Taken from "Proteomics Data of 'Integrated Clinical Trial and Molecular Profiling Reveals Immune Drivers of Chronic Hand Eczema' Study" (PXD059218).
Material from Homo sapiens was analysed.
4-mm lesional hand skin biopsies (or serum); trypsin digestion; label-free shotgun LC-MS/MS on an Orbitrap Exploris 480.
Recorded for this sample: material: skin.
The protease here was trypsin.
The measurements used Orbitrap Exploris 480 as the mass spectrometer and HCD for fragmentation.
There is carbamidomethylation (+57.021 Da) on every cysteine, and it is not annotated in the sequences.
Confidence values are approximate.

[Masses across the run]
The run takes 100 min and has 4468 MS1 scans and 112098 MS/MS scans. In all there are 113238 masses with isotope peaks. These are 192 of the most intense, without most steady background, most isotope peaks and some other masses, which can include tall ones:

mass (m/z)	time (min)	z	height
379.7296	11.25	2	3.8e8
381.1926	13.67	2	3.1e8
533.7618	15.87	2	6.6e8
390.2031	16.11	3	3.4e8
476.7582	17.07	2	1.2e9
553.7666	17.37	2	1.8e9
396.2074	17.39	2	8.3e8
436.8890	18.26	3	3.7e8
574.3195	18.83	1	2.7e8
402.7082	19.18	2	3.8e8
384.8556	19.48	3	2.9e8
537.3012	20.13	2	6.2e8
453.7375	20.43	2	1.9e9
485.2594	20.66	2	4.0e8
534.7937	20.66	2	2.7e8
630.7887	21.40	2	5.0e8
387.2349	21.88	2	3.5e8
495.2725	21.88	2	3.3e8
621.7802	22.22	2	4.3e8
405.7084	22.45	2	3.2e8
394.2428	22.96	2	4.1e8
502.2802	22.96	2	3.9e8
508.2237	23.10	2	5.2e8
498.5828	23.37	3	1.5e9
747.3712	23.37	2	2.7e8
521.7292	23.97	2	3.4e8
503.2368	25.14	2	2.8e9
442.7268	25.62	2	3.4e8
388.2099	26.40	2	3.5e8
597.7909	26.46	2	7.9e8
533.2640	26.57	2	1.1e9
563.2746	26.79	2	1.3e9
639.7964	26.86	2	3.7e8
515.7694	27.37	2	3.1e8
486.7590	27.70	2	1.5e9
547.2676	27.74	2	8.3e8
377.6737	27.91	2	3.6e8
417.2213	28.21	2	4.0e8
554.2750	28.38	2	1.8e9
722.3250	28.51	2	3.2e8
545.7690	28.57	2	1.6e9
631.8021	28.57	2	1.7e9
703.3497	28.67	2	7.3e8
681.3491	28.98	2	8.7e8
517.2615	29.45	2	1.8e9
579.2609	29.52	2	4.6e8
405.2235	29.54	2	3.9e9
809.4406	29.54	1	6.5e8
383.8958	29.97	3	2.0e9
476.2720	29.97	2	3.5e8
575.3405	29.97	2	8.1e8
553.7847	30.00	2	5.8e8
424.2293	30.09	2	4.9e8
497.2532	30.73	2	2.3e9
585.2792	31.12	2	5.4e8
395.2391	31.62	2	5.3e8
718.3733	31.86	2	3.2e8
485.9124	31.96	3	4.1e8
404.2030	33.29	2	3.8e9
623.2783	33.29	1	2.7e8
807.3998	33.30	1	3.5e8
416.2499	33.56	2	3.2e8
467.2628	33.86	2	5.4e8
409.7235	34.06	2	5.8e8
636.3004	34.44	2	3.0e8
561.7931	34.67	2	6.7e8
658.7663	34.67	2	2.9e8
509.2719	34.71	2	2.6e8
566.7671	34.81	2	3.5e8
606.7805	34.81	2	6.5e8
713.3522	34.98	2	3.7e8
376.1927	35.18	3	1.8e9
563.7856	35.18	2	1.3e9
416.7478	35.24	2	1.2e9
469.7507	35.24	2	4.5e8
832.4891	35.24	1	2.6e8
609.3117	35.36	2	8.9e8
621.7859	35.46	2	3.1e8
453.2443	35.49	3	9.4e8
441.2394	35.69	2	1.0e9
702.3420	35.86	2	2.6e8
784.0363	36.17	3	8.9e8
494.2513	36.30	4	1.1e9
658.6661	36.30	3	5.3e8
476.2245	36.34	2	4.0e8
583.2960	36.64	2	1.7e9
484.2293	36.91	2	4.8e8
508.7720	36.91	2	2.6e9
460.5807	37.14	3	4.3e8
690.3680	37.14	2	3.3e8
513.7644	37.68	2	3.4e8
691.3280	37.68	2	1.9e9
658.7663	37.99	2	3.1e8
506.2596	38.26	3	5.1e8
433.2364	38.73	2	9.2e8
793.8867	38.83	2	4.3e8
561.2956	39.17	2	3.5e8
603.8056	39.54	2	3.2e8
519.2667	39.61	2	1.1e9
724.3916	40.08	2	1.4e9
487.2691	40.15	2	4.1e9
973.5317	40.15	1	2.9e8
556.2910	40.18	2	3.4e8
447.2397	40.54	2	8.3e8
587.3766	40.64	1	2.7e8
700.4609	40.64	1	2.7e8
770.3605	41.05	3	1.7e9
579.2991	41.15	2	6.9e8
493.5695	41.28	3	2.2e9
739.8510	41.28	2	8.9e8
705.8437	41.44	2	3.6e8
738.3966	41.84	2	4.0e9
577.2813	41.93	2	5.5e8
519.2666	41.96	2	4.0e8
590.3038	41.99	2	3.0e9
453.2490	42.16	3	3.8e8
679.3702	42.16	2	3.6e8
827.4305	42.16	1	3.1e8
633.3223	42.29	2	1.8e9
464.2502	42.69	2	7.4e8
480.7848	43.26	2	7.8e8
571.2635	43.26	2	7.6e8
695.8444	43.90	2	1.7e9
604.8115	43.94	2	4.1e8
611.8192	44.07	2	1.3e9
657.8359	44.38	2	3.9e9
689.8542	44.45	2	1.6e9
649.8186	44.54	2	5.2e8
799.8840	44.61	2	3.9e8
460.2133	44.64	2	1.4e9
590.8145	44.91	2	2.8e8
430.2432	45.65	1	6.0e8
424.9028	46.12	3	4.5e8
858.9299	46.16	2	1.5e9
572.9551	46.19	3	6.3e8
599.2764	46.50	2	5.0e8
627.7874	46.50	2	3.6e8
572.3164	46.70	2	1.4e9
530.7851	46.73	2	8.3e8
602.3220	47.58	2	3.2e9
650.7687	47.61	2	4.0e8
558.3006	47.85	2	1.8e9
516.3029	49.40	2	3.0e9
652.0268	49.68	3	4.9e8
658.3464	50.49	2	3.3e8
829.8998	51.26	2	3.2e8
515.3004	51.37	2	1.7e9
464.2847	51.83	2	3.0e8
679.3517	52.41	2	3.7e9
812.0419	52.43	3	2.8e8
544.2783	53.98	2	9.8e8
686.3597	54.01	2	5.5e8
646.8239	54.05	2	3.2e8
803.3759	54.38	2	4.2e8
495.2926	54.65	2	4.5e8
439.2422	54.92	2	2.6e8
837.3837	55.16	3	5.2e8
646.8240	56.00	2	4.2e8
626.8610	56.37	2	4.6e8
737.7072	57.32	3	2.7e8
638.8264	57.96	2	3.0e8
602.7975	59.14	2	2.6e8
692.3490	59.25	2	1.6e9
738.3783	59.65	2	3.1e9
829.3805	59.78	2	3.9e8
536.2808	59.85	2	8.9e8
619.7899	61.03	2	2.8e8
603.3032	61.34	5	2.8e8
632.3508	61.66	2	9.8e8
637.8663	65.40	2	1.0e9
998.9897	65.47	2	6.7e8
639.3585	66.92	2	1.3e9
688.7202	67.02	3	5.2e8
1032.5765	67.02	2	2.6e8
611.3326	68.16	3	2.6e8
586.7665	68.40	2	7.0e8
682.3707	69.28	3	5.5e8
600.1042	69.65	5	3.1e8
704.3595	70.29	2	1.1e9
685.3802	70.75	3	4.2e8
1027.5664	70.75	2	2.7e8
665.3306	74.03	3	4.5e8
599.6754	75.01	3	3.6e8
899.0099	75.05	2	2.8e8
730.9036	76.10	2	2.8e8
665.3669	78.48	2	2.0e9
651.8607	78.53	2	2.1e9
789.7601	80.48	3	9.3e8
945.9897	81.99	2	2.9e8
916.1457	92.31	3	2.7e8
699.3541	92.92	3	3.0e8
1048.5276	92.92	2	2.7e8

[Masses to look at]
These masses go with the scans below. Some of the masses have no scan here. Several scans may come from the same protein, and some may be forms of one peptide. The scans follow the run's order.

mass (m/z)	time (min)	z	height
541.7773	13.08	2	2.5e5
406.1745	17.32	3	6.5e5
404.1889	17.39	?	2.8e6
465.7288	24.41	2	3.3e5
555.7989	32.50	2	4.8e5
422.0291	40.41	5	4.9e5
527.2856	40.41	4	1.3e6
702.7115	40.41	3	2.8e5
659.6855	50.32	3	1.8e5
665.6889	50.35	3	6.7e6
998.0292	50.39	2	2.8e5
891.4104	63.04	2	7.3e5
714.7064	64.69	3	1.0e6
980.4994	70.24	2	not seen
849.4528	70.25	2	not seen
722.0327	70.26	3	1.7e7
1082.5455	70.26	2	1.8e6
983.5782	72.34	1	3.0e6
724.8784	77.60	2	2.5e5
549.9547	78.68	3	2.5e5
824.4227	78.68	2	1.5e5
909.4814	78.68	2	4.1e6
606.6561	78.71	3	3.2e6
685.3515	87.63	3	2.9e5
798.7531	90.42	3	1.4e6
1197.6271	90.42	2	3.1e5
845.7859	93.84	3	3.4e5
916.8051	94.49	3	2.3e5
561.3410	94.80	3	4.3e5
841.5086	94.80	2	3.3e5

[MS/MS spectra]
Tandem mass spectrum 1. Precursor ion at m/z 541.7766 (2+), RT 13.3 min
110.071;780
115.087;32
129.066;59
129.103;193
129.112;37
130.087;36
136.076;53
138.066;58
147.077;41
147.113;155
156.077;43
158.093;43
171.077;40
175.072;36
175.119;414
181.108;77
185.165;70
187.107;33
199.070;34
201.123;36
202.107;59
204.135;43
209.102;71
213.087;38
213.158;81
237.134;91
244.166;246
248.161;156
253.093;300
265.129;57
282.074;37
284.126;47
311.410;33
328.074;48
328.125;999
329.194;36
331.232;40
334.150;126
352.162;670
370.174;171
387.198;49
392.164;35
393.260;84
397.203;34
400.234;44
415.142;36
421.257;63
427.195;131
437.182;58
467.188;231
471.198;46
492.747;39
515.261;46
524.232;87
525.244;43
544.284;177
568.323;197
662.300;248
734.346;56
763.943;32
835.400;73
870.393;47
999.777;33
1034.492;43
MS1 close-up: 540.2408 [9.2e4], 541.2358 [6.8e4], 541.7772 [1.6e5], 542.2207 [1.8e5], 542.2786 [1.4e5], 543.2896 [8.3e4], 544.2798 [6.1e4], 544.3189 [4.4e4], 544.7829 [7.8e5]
Peak labels:
immonium H: 110.071
y1-H2O: 129.103
y1-NH3: 130.087
y1: 147.113
a2: 185.165
b2: 213.158
y2: 248.161
a4: 393.260
b4: 421.257
y8-NH3++: 427.195
internal HPSD: 437.182
y6: 662.300
b8: 835.400
y8: 870.393
Peptide: VLAHPSDDTK
Posterior probability: 0.90
From: Epiplakin (EPPK1, P58107)

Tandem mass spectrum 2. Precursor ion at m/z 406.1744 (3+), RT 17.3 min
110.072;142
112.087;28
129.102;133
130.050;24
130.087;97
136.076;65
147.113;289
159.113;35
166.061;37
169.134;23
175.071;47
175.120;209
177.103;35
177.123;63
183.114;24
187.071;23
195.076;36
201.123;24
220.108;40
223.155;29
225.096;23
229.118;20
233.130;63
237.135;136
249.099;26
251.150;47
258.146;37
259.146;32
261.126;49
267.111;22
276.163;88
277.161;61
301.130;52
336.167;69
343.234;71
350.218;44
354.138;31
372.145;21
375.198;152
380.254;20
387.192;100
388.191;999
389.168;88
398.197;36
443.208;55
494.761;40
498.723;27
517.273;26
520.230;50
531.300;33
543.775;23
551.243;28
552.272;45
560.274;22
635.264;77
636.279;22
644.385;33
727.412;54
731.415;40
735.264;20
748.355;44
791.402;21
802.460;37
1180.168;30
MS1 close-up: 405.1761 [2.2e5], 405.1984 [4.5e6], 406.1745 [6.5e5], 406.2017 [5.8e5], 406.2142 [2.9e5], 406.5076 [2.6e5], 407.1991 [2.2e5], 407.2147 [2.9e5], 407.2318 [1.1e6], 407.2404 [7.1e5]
Peak labels:
immonium H: 110.072
immonium R-NH3: 112.087
a2: 175.071
y1: 175.120
y2: 276.163
y3-H2O: 387.192
y7++: 443.208
y8-H2O++: 498.723
y4: 520.230
y9++: 551.243
y5: 635.264
y6: 748.355
Peptide: DSEHIDDETR
Posterior probability: 0.99
From: Epiplakin (EPPK1, P58107)

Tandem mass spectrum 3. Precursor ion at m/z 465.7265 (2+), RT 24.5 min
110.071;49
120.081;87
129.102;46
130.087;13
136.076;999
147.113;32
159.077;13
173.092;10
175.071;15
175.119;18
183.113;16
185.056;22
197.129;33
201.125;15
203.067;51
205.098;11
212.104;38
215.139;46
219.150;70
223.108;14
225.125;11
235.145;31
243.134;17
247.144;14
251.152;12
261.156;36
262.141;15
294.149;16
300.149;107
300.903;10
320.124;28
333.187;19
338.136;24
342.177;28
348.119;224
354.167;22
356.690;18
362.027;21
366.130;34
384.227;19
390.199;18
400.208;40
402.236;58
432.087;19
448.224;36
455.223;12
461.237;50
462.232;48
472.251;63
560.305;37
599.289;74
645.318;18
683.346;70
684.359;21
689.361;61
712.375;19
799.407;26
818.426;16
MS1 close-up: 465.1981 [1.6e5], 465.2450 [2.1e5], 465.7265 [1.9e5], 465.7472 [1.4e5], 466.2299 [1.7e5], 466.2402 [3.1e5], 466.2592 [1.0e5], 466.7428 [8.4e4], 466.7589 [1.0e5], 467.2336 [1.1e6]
Peak labels:
immonium H: 110.071
y1: 175.119
y4-NH3++: 223.108
y5++: 300.149
y3: 333.187
y6++: 356.690
y7++: 400.208
y4: 462.232
y5: 599.289
y6: 712.375
y7: 799.407
Peptide: MSLHEASR
Posterior probability: 0.90
From: Epiplakin (EPPK1, P58107)

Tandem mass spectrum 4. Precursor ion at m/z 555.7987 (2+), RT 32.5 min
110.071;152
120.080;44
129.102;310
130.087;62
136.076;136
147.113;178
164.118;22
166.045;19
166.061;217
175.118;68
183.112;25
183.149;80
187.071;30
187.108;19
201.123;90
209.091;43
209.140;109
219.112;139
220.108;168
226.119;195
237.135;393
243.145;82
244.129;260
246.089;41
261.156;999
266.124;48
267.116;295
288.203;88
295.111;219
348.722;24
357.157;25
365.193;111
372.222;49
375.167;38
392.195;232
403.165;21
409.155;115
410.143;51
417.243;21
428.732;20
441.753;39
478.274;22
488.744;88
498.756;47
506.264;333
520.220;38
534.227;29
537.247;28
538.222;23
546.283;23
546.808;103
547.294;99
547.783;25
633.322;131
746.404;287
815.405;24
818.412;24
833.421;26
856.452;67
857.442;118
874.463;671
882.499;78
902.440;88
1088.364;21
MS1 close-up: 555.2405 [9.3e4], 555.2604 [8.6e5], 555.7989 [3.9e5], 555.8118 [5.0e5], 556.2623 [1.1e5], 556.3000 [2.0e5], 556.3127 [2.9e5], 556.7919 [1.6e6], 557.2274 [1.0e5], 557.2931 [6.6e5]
Peak labels:
immonium H: 110.071
y1: 175.118
a2: 209.140
b2: 237.135
y2: 288.203
b3: 365.193
y3: 417.243
y7-H2O++: 428.732
b4: 478.274
y8++: 506.264
y4: 546.283
y5: 633.322
y6: 746.404
y7-H2O: 856.452
y7-NH3: 857.442
y7: 874.463
Peptide: VHQLSEELR
Posterior probability: 0.99
From: Epiplakin (EPPK1, P58107)

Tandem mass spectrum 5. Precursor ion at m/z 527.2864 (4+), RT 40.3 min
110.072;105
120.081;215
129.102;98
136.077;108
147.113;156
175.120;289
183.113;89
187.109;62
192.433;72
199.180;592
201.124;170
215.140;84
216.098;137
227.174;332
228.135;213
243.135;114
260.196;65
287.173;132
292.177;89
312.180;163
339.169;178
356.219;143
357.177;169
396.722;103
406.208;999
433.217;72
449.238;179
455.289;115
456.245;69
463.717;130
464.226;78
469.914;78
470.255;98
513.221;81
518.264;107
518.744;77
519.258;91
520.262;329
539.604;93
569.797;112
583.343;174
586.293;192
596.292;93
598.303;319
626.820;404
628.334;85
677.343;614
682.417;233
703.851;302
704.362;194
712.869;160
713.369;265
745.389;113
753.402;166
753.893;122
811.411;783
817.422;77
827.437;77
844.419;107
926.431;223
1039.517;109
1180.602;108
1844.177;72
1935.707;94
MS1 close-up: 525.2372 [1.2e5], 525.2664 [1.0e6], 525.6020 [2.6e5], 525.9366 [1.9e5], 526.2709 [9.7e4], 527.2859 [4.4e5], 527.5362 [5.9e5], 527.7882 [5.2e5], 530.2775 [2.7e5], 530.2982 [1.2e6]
Peak labels:
immonium H: 110.072
y1: 175.120
a2: 199.180
internal LE-CO: 215.140
internal TGG: 216.098
b2: 227.174
internal VQ: 228.135
internal LE: 243.135
y2: 312.180
internal EVQ-H2O: 339.169
b3: 356.219
internal EVQ: 357.177
y6++: 406.208
y3: 449.238
b4: 455.289
internal EVQV: 456.245
y7++: 463.717
y8++: 520.262
y9++: 569.797
b5: 583.343
y4: 586.293
y10++: 598.303
y11++: 626.820
y12++: 677.343
b6: 682.417
y13-H2O++: 703.851
y13++: 712.869
y13++ 13C: 713.369
y14-H2O++: 753.402
y14-NH3++: 753.893
y6: 811.411
y15-H2O++: 817.422
y7: 926.431
y8: 1039.517
Peptide: LLEVQVATGGVIDPQHHHR
Posterior probability: 0.99
From: Epiplakin (EPPK1, P58107)

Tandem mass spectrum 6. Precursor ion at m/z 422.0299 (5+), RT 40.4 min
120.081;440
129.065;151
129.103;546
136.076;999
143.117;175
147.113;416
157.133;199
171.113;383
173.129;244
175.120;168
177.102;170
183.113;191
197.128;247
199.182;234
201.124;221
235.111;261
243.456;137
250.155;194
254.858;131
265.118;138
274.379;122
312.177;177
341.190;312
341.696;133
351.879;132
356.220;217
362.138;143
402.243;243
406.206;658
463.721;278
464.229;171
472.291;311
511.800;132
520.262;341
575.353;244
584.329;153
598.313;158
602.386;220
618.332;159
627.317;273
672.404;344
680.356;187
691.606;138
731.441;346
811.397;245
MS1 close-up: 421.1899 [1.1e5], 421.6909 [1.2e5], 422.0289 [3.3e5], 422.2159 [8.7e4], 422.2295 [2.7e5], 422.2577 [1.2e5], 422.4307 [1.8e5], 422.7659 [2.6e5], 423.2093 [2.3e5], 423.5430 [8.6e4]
The same neutral mass as scan 5, in a different charge state and at about the same time. The peaks in common include that scan's b3, y1, y2, y6, y6++, y7++, y8++ and y10++.
Peak labels:
y1: 175.120
a2: 199.182
y2: 312.177
b3: 356.220
y6++: 406.206
y7++: 463.721
y8++: 520.262
y10++: 598.313
y17+++: 627.317
y6: 811.397
Peptide: LLEVQVATGGVIDPQHHHR
Posterior probability: 0.90
From: Epiplakin (EPPK1, P58107)

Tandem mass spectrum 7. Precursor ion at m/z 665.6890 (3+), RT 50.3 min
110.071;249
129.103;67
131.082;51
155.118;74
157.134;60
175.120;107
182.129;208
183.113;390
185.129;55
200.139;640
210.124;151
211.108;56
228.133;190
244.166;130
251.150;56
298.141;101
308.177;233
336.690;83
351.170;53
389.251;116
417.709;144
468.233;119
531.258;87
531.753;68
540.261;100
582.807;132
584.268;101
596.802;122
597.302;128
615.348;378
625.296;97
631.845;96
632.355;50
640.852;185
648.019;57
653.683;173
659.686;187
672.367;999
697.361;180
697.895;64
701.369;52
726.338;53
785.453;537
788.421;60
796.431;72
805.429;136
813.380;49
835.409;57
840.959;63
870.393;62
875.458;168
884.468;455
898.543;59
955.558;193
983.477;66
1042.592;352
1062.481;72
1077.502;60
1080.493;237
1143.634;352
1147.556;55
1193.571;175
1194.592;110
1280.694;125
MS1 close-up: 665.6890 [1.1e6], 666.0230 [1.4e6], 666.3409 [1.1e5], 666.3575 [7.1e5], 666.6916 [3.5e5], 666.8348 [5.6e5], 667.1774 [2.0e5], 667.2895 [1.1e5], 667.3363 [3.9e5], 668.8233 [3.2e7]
Peak labels:
immonium H: 110.071
y1: 175.120
a2: 200.139
b2-H2O: 210.124
b2-NH3: 211.108
b2: 228.133
internal LH: 251.150
b3-NH3: 298.141
y5++: 308.177
y6++: 336.690
y3: 389.251
b8-H2O++: 417.709
b9-H2O++: 468.233
b11-H2O++: 540.261
b6-H2O: 584.268
b12-H2O++: 596.802
b12-NH3++: 597.302
y5: 615.348
y12-H2O++: 631.845
y12++: 640.852
precursor-H2O+++: 659.686
y6: 672.367
b7-H2O: 697.361
y7: 785.453
y15-H2O++: 796.431
y15++: 805.429
b8-NH3: 835.409
y16++: 840.959
y17-H2O++: 875.458
y17++: 884.468
y8: 898.543
y9: 955.558
y10: 1042.592
b11-NH3: 1080.493
y11: 1143.634
b12-NH3: 1193.571
y12: 1280.694
Peptide: QVSASELHTSGILGPETLR
Posterior probability: 0.99
From: Epiplakin (EPPK1, P58107)

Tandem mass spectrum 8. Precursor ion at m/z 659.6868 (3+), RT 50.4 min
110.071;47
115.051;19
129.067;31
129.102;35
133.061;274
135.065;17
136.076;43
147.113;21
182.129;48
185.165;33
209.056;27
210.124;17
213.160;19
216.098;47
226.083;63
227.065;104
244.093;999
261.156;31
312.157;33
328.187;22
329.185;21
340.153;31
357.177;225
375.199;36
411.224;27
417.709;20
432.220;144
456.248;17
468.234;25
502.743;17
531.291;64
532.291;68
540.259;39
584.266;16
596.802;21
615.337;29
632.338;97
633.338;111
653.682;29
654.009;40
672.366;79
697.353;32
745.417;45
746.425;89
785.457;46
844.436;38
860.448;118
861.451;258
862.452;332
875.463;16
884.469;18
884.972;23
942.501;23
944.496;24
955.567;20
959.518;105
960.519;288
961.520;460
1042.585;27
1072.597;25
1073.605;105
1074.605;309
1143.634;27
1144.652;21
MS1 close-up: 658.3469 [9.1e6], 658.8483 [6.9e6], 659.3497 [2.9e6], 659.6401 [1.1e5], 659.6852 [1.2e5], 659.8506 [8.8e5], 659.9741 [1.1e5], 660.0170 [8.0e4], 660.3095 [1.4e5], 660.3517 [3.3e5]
Peak labels:
immonium H: 110.071
b2-H2O: 210.124
b8++: 417.709
b9++: 468.234
b10-H2O++: 502.743
b11++: 540.259
b6: 584.266
b12++: 596.802
y5: 615.337
y12-NH3++: 632.338
precursor-H2O+++: 653.682
precursor-NH3+++: 654.009
y6: 672.366
b7: 697.353
y7: 785.457
y17++: 875.463
y9: 955.567
y10: 1042.585
y11: 1143.634
Peptide: QVSAS(-18.01)ELHTSGILGPETLR
Posterior probability: 0.15
Other possibilities: QVSASE(-18.01)LHTSGILGPETLR - 0.15; QVS(-18.01)ASELHTSGILGPETLR - 0.10
From: Epiplakin (EPPK1, P58107), if the peptide is right

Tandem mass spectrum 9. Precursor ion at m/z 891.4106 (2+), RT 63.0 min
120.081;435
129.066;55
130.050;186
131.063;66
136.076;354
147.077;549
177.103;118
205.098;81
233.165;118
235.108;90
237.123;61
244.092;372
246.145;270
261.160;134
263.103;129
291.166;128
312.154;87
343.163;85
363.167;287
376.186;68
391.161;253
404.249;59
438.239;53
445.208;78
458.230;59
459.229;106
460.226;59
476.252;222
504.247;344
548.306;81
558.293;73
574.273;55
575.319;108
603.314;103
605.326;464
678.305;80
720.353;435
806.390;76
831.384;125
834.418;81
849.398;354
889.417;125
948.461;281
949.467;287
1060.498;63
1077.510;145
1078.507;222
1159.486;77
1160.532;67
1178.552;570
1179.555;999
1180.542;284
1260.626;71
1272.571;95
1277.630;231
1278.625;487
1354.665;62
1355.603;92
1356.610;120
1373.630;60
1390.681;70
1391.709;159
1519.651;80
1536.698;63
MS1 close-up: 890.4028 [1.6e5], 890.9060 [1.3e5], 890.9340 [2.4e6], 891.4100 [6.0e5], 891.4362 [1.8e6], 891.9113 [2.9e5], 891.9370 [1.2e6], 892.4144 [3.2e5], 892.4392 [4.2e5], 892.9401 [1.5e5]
Peak labels:
immonium F: 120.081
y1-H2O: 129.066
y1-NH3: 130.050
immonium Y: 136.076
y1: 147.077
a2: 177.103
b2: 205.098
y2: 246.145
internal ENLT: 458.230
y5-H2O: 605.326
b12-H2O++: 678.305
y6-NH3: 720.353
y7-NH3: 849.398
b10: 1159.486
b11: 1272.571
b12-H2O: 1355.603
b12-NH3: 1356.610
b12: 1373.630
b13-NH3: 1519.651
b13: 1536.698
Peptide: GFFDPNTHENLTYVQ
Posterior probability: 0.75
From: Epiplakin (EPPK1, P58107), if the peptide is right

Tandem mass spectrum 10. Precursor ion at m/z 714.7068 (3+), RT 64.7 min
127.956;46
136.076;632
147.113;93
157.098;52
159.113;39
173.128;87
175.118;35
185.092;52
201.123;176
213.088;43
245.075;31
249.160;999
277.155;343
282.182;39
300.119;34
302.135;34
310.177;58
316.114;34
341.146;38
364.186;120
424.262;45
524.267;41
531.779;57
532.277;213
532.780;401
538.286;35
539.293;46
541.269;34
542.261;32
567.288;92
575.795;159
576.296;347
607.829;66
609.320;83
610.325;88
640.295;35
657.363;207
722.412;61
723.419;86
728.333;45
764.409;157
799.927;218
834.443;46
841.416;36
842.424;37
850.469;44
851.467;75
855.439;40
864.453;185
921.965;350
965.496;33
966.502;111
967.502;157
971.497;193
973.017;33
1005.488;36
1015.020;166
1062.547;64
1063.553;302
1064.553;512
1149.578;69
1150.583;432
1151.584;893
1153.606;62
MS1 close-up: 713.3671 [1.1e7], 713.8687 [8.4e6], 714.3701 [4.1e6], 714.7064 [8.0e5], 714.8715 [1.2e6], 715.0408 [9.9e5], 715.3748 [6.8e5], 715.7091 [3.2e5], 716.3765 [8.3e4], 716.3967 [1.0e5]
Peak labels:
a2: 173.128
y1: 175.118
b2: 201.123
b3-H2O: 282.182
internal SVD: 302.135
internal DEA: 316.114
y10++: 607.829
y11++: 657.363
y13++: 764.409
y14++: 799.927
y15-H2O++: 855.439
y15++: 864.453
y16++: 921.965
y17++: 971.497
y18++: 1015.020
Peptide: LSVDEAVDVGLVNEELRER
Posterior probability: 0.99
From: Epiplakin (EPPK1, P58107)
Another precursor seems to contribute: YISPDQLADLYK, 2+, precursor 713.37. Ions: y1 147.113, b2 277.155, y2 310.177, b3 364.186, y4 538.286, y6 722.412, y7 850.469, y8 965.496, y9 1062.547, y10 1149.578

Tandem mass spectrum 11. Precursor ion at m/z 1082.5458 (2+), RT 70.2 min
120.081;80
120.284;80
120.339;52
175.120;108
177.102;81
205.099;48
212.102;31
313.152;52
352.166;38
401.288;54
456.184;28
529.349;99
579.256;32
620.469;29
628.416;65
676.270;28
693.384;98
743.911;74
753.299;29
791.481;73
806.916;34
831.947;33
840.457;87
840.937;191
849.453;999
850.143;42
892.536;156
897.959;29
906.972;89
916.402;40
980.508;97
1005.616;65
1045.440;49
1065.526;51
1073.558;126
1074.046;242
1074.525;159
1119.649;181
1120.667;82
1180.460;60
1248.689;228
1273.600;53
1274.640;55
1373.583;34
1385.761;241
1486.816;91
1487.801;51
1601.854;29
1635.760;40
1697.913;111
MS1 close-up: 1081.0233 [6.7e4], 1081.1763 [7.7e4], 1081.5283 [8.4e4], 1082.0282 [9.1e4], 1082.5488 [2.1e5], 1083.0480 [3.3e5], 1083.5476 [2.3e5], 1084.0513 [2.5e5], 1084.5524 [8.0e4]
Peak labels:
immonium F: 120.081
y1: 175.120
a2: 177.102
b2: 205.099
internal PN: 212.102
internal PNT: 313.152
b3: 352.166
y3: 401.288
y4: 529.349
internal PNTHE: 579.256
y5: 628.416
y11++: 693.384
y12++: 743.911
y6: 791.481
y14-H2O++: 840.457
y14-NH3++: 840.937
y14++: 849.453
y7: 892.536
y15-H2O++: 897.959
y15++: 906.972
b8: 916.402
y16++: 980.508
y8: 1005.616
b9: 1045.440
precursor-H2O++: 1073.558
precursor-NH3++: 1074.046
y9: 1119.649
y10: 1248.689
y11: 1385.761
y12: 1486.816
b14: 1635.760
y14: 1697.913
Peptide: GFFDPNTHENLTYVQLLR
Posterior probability: 0.99
From: Epiplakin (EPPK1, P58107)

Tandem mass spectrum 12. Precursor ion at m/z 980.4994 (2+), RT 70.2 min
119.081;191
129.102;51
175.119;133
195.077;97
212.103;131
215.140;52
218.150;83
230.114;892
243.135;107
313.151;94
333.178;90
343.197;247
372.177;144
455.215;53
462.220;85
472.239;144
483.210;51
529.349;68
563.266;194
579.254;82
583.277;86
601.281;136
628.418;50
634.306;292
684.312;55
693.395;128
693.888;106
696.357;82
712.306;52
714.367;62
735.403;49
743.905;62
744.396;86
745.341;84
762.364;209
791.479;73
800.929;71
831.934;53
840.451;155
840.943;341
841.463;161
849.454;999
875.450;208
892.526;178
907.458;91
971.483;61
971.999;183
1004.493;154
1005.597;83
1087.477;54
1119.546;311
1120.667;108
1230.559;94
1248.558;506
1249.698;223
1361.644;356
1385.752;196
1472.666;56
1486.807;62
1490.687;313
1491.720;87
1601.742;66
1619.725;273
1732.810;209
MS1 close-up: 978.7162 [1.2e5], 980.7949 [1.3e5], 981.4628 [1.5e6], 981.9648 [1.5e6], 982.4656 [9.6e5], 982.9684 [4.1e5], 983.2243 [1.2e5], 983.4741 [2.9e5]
Against scan 11, this peptide measures about 204.09 Da lighter. Shared peaks include scan 11's y4, y5, y6, y7, y11, y12, y12++ and y14++. Shifted by that mass: scan 11's b8 to 712.306 (b6 here).
Peak labels:
y1: 175.119
internal PNT: 313.151
y4: 529.349
internal PNTHE: 579.254
y5: 628.418
a6: 684.312
b6: 712.306
y12++: 743.905
y6: 791.479
y13++: 800.929
y14-H2O++: 840.451
y14-NH3++: 840.943
y14++: 849.454
y7: 892.526
precursor-NH3++: 971.999
y11: 1385.752
y12: 1486.807
Peptide: FDPNTHENLTYVQLLR
Posterior probability: 0.99
From: Epiplakin (EPPK1, P58107)

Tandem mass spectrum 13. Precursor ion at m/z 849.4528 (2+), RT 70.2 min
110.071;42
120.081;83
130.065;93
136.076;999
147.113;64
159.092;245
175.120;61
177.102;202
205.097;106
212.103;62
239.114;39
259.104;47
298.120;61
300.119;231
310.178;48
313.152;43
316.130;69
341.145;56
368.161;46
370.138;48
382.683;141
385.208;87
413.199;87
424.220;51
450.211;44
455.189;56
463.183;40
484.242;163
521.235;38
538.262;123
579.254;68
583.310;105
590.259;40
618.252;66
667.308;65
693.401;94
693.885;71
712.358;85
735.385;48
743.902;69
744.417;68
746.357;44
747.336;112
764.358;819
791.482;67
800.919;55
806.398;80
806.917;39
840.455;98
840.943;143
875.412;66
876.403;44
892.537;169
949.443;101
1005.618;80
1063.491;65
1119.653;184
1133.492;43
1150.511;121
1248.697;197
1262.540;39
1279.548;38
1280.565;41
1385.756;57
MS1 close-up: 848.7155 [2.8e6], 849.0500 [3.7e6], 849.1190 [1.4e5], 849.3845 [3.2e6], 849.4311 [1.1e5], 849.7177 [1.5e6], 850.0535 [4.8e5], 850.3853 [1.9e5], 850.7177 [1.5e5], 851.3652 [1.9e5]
Relative to scan 12, the neutral mass is about 262.09 Da lighter. Shared peaks include that scan's y1, y6, y7, y11, y12++ and y13++. Moved by the same mass: scan 12's b6 to 450.211 (b4 here).
Peak labels:
immonium H: 110.071
immonium Y: 136.076
y1: 175.120
b2: 212.103
b3: 313.152
b4: 450.211
b5: 579.254
y12-NH3++: 735.385
y12++: 743.902
y6: 791.482
y13++: 800.919
precursor-H2O++: 840.455
precursor-NH3++: 840.943
y7: 892.537
y8: 1005.618
y9: 1119.653
y10: 1248.697
y11: 1385.756
Peptide: PNTHENLTYVQLLR
Posterior probability: 0.99
From: Epiplakin (EPPK1, P58107)

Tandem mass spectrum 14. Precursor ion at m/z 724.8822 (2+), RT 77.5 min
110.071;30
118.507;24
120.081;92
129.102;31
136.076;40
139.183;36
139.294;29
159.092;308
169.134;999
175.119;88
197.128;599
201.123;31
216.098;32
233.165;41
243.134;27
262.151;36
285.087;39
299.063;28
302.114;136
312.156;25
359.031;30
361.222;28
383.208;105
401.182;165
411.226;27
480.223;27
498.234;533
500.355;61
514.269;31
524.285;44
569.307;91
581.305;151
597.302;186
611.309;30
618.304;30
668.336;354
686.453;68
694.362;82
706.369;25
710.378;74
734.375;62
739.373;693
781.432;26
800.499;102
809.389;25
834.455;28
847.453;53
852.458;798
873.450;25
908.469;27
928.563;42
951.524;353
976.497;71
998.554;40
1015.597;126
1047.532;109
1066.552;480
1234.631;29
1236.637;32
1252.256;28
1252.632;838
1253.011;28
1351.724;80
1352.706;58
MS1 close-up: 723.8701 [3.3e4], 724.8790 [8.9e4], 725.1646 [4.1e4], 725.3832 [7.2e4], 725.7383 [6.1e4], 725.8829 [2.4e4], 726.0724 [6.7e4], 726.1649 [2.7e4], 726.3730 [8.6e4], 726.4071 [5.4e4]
Peak labels:
immonium Y: 136.076
immonium W: 159.092
a2: 169.134
y1: 175.119
b2: 197.128
internal ASG: 216.098
y2: 262.151
internal WD: 302.114
y3: 361.222
b3: 383.208
internal VWD: 401.182
b4-H2O: 480.223
b4: 498.234
internal WDVL: 514.269
y4: 524.285
a5: 569.307
y5: 581.305
b5: 597.302
y11-NH3++: 618.304
y6: 668.336
y7: 739.373
b7: 781.432
y8: 852.458
y9: 951.524
y10: 1066.552
y11-H2O: 1234.631
y11: 1252.632
Peptide: PVWDVLASGYVSR
Posterior probability: 0.99
From: Epiplakin (EPPK1, P58107)

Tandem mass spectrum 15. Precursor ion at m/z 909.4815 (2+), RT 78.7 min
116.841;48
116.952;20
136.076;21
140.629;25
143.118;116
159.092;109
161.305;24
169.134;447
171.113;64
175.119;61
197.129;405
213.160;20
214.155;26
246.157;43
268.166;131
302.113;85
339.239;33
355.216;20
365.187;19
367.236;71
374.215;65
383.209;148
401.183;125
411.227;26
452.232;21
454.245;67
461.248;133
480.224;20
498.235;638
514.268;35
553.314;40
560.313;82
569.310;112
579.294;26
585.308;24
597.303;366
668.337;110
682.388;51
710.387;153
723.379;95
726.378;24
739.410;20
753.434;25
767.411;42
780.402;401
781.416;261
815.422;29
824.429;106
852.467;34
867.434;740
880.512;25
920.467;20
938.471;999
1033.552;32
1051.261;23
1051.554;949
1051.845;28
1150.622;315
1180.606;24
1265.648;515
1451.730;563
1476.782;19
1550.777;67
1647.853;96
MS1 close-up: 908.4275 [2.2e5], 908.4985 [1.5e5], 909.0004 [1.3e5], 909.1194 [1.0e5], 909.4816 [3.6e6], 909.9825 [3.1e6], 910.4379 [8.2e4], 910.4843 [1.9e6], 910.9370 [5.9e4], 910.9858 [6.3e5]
Peak labels:
immonium Y: 136.076
a2: 143.118
immonium W: 159.092
internal VP-CO: 169.134
b2: 171.113
y1: 175.119
internal VP: 197.129
internal VL: 213.160
y2: 246.157
b3: 268.166
internal WD: 302.113
a4: 339.239
b4: 367.236
y4: 374.215
internal PVW: 383.209
internal VWD: 401.183
y5: 461.248
internal PVWD: 498.235
internal WDVL: 514.268
b5: 553.314
y6: 560.313
internal PVWDV: 597.303
b6: 668.337
internal PVWDVL: 710.387
y7: 723.379
a7: 739.410
b7: 767.411
y8: 780.402
y16-H2O++: 815.422
y16++: 824.429
y9: 867.434
y10-H2O: 920.467
y10: 938.471
y11-H2O: 1033.552
y11: 1051.554
y12: 1150.622
y13: 1265.648
y14: 1451.730
y16: 1647.853
Peptide: AVPVWDVLASGYVSGAAR
Posterior probability: 0.99
From: Epiplakin (EPPK1, P58107)

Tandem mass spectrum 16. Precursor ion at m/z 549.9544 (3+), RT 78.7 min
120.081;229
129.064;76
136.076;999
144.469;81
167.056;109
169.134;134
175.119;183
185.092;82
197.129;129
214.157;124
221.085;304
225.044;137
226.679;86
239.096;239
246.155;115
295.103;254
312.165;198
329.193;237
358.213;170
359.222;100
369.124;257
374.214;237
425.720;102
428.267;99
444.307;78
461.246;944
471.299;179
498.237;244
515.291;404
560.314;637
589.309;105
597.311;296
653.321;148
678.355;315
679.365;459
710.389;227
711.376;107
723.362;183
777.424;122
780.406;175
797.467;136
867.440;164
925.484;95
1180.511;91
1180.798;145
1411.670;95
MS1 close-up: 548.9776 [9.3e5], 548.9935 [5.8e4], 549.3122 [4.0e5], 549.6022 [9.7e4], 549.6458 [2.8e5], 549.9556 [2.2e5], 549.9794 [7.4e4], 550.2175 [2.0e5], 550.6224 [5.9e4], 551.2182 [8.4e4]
Against scan 15, this peptide measures about 170.11 Da lighter. The two peak together, so the shorter may have broken off the longer in the ion source. Recurring here: that scan's y1, y2, y4, y5, y6, y8 and y9. Shifted by that mass: scan 15's b4 to 197.129 (b2 here), b6 to 498.237 (b4 here), b7 to 597.311 (b5 here).
Peak labels:
immonium Y: 136.076
a2: 169.134
y1: 175.119
b2: 197.129
y2: 246.155
y4: 374.214
y5: 461.246
b4: 498.237
y6: 560.314
b5: 597.311
b6: 710.389
y8: 780.406
y9: 867.440
b9: 925.484
Peptide: PVWDVLASGYVSGAAR
Posterior probability: 0.99
From: Epiplakin (EPPK1, P58107)

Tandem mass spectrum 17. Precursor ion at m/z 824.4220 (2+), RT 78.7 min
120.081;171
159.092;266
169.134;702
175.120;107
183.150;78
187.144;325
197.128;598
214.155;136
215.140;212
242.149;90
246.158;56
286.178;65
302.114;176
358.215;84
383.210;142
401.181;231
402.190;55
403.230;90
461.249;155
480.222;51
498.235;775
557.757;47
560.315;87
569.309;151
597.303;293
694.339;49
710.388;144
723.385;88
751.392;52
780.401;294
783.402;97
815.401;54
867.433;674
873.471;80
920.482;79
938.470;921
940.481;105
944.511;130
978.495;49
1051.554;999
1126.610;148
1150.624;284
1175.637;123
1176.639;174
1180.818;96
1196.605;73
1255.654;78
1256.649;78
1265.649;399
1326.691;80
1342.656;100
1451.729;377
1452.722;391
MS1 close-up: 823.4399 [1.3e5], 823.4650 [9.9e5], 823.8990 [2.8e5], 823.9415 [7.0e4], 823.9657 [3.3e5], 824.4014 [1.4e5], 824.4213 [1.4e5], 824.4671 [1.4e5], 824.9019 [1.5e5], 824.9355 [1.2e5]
Same neutral mass as scan 16, at another charge and at about the same time. Recurring here: scan 16's b5, b6, y1, y2, y5, y6, y8 and y9.
Peak labels:
immonium W: 159.092
a2: 169.134
y1: 175.120
b2: 197.128
y2: 246.158
internal WD: 302.114
b3: 383.210
internal VWD: 401.181
y5: 461.249
b4-H2O: 480.222
b4: 498.235
y6: 560.315
a5: 569.309
b5: 597.303
b6: 710.388
y7: 723.385
y8: 780.401
y9: 867.433
y10: 938.470
y11: 1051.554
y12: 1150.624
y13: 1265.649
y14: 1451.729
y14 13C: 1452.722
Peptide: PVWDVLASGYVSGAAR
Posterior probability: 0.90
From: Epiplakin (EPPK1, P58107)

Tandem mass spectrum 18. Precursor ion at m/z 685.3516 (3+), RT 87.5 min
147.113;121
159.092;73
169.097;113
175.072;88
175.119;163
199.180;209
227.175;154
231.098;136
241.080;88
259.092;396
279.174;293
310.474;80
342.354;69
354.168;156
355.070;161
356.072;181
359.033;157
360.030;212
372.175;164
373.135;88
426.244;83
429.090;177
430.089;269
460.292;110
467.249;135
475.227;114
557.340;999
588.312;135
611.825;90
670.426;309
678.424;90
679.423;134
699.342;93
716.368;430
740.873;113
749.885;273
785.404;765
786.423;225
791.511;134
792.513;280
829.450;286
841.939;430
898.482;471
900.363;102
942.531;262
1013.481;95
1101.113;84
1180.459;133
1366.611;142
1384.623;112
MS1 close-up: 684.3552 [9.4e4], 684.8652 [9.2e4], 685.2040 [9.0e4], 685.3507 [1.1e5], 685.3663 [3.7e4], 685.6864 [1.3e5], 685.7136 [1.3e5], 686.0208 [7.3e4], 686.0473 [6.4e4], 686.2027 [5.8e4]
Peak labels:
internal PA: 169.097
y1: 175.119
internal LL-CO: 199.180
internal LL: 227.175
a2: 231.098
b2-H2O: 241.080
b2: 259.092
y5++: 279.174
b3-H2O: 354.168
b3: 372.175
y4: 460.292
b4-H2O: 467.249
y5: 557.340
y12++: 611.825
y6: 670.426
y14-H2O++: 740.873
y14++: 749.885
y15++: 785.404
y16++: 841.939
y17++: 898.482
b13-H2O: 1366.611
b13: 1384.623
Peptide: EELLAEFGSGTLDLPALTR with a sodium ion in place of a proton (+21.982 Da) (unlocalised)
Posterior probability: 0.90
From: Epiplakin (EPPK1, P58107)

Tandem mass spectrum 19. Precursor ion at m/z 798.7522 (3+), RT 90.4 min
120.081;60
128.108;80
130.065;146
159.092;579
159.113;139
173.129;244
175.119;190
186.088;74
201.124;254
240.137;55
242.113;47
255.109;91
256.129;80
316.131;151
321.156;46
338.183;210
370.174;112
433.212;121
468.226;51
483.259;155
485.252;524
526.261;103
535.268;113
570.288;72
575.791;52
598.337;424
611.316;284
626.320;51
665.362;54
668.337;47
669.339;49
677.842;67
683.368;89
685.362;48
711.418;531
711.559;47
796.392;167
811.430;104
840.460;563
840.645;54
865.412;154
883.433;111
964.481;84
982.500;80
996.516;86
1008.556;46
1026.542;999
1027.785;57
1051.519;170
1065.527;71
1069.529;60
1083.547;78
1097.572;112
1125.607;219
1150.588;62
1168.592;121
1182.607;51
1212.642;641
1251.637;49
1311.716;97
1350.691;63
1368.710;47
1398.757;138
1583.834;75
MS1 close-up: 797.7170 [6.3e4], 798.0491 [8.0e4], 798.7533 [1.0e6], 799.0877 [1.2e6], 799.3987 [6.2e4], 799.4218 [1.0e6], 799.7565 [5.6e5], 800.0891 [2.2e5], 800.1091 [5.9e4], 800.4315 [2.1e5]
Peak labels:
immonium F: 120.081
immonium W: 159.092
a2: 173.129
y1: 175.119
internal QG: 186.088
b2: 201.124
internal PGS: 242.113
internal TPG: 256.129
internal WE: 316.131
y2-NH3: 321.156
y2: 338.183
internal PGSGA: 370.174
y3-NH3: 468.226
internal PGSGAL: 483.259
y3: 485.252
b7: 570.288
y4: 598.337
b8-H2O: 665.362
b8: 683.368
y5: 711.418
b9: 811.430
y6: 840.460
b11: 996.516
y7: 1026.542
b12-H2O: 1065.527
b12: 1083.547
y20++: 1097.572
y8: 1125.607
b13: 1182.607
y9: 1212.642
b14-H2O: 1251.637
y10: 1311.716
b15-H2O: 1350.691
b15: 1368.710
y11: 1398.757
y13: 1583.834
Peptide: VTPGSGALQGQSVSVWELLFYR
Posterior probability: 0.99
From: Epiplakin (EPPK1, P58107)

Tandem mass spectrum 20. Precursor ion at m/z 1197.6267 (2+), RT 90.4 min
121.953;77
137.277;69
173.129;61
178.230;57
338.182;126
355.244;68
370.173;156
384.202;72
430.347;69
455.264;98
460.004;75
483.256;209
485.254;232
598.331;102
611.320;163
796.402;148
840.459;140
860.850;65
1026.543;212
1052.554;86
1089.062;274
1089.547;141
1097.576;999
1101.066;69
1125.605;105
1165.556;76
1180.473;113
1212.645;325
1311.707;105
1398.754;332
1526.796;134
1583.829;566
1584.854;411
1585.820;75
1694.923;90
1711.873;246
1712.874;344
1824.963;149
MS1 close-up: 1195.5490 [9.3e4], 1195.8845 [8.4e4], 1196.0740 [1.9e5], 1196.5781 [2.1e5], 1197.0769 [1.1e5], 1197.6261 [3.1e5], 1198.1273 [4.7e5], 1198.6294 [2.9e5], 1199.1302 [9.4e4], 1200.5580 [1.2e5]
Same neutral mass as scan 19, at another charge and at about the same time. The peaks in common include scan 19's y6, y7, y8, y9, y10, y11, y13 and y20++.
Peak labels:
a2: 173.129
y2: 338.182
internal PGSGA: 370.173
internal PGSGAL: 483.256
y3: 485.254
y4: 598.331
y6: 840.459
y7: 1026.543
y20-NH3++: 1089.062
y20++: 1097.576
y8: 1125.605
y9: 1212.645
y10: 1311.707
y11: 1398.754
y12: 1526.796
y13: 1583.829
y14: 1711.873
y14 13C: 1712.874
y15: 1824.963
Peptide: VTPGSGALQGQSVSVWELLFYR
Posterior probability: 0.99
From: Epiplakin (EPPK1, P58107)

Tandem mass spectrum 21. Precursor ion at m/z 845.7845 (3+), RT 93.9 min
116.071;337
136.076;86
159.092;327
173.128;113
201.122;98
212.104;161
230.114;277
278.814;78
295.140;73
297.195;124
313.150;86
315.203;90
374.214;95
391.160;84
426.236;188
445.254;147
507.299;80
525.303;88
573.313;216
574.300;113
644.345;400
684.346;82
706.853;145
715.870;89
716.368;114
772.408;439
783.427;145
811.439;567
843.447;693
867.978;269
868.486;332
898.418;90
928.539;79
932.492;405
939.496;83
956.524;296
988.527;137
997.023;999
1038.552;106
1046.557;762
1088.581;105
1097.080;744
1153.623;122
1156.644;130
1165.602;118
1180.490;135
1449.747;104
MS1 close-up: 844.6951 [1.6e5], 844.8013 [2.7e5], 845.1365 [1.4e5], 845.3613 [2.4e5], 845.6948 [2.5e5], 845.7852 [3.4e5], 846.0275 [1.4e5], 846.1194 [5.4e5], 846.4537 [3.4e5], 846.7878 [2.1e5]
Peak labels: -
Peptide: unknown

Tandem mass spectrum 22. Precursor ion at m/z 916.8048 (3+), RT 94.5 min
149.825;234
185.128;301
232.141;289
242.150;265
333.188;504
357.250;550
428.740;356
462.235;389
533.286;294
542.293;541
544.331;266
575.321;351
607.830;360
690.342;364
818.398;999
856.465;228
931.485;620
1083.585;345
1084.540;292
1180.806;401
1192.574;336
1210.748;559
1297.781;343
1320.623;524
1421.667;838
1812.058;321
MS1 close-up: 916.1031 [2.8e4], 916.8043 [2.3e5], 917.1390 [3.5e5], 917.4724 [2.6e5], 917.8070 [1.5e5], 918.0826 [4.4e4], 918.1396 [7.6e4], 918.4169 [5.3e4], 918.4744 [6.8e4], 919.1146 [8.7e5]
Peak labels:
internal AI: 185.128
y2: 232.141
b2: 242.150
y3: 333.188
y4: 462.235
y5: 575.321
y6: 690.342
y7: 818.398
b8: 856.465
y8: 931.485
b11-H2O: 1083.585
b11-NH3: 1084.540
y11: 1320.623
y12: 1421.667
Peptide: QITASELLSSAIITEEMLQDLETGR
Posterior probability: 0.90
From: Epiplakin (EPPK1, P58107)

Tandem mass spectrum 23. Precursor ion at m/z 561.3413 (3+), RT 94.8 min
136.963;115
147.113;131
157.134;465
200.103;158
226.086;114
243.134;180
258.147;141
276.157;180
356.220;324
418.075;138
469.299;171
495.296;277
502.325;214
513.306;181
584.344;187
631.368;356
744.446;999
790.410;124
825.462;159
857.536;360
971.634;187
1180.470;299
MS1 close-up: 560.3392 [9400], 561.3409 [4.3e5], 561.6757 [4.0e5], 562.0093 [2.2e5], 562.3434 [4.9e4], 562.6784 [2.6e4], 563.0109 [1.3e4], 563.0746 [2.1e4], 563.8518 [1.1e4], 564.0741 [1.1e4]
Peak labels:
y1: 147.113
a2: 157.134
internal AQ: 200.103
internal LE: 243.134
y2-H2O: 258.147
y2: 276.157
internal ILE: 356.220
b5-H2O: 495.296
y4: 502.325
b5: 513.306
b6: 584.344
y5: 631.368
y6: 744.446
y7: 857.536
Peptide: ALQTVAQLILELIEK
Posterior probability: 0.99
From: Epiplakin (EPPK1, P58107)

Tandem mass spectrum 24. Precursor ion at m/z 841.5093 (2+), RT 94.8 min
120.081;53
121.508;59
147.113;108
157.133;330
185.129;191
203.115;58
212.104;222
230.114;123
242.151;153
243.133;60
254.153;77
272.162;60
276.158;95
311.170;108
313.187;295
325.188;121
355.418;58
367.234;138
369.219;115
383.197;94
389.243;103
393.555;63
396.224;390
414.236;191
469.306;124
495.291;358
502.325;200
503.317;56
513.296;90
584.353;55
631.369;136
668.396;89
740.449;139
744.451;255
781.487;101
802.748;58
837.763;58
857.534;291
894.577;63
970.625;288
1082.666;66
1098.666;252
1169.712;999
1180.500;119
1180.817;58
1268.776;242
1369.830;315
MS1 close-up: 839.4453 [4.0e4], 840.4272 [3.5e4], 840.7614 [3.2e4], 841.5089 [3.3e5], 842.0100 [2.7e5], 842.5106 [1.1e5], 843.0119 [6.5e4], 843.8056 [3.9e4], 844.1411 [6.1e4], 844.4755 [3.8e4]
The same neutral mass as scan 23, at another charge and at about the same time. Recurring here: scan 23's b5, y1, y2, y4, y5, y6 and y7.
Peak labels:
y1: 147.113
a2: 157.133
b2: 185.129
internal QT-H2O: 212.104
internal QT: 230.114
internal LQ: 242.151
internal LE: 243.133
internal TVA: 272.162
y2: 276.158
b3: 313.187
y3: 389.243
b4-H2O: 396.224
b4: 414.236
internal LILE: 469.306
b5-H2O: 495.291
y4: 502.325
b5: 513.296
y5: 631.369
y13-H2O++: 740.449
y6: 744.451
y7: 857.534
y8: 970.625
y9: 1098.666
y10: 1169.712
y11: 1268.776
y12: 1369.830
Peptide: ALQTVAQLILELIEK
Posterior probability: 0.99
From: Epiplakin (EPPK1, P58107)

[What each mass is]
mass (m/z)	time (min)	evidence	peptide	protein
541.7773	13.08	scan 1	VLAHPSDDTK	EPPK1
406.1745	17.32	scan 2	DSEHIDDETR	EPPK1
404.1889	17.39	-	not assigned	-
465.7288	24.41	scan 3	MSLHEASR	EPPK1
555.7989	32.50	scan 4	VHQLSEELR	EPPK1
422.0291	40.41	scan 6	LLEVQVATGGVIDPQHHHR	EPPK1
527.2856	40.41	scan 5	LLEVQVATGGVIDPQHHHR	EPPK1
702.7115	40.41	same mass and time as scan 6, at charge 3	LLEVQVATGGVIDPQHHHR	EPPK1
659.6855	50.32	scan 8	QVSAS(-18.01)ELHTSGILGPETLR (only a guess)	EPPK1, if the peptide is right
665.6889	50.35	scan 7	QVSASELHTSGILGPETLR	EPPK1
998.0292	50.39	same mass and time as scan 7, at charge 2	QVSASELHTSGILGPETLR	EPPK1
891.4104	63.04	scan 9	GFFDPNTHENLTYVQ (uncertain)	EPPK1, if the peptide is right
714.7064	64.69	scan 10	LSVDEAVDVGLVNEELRER	EPPK1
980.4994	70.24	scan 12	FDPNTHENLTYVQLLR	EPPK1
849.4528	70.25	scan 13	PNTHENLTYVQLLR	EPPK1
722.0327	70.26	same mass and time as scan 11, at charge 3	GFFDPNTHENLTYVQLLR	EPPK1
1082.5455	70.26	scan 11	GFFDPNTHENLTYVQLLR	EPPK1
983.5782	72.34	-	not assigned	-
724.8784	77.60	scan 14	PVWDVLASGYVSR	EPPK1
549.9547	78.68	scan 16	PVWDVLASGYVSGAAR	EPPK1
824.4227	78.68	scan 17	PVWDVLASGYVSGAAR	EPPK1
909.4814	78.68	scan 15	AVPVWDVLASGYVSGAAR	EPPK1
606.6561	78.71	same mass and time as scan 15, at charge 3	AVPVWDVLASGYVSGAAR	EPPK1
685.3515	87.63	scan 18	EELLAEFGSGTLDLPALTR with a sodium ion in place of a proton (+21.982 Da); the site is not settled	EPPK1
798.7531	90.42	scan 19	VTPGSGALQGQSVSVWELLFYR	EPPK1
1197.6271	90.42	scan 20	VTPGSGALQGQSVSVWELLFYR	EPPK1
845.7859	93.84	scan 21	not assigned	-
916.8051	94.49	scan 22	QITASELLSSAIITEEMLQDLETGR	EPPK1
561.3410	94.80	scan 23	ALQTVAQLILELIEK	EPPK1
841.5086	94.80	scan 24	ALQTVAQLILELIEK	EPPK1

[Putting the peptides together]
- Scans 1, 2, 3, 4, 5, 6, 7, 10, 11, 12, 13, 14, 15, 16, 17, 18, 19, 20, 22, 23 and 24: 17 peptides of Epiplakin (EPPK1, P58107). These scans cover residues 1911-1918, 1949-1967, 2006-2024, 2091-2100, 2150-2164, 2180-2204, 2385-2402, 2424-2432, 2440-2461, 2535-2547, 2551-2569, 2716-2734, 4510-4519 and 4670-4687 of its 5088 residues. Scans 8 and 9 may belong here too.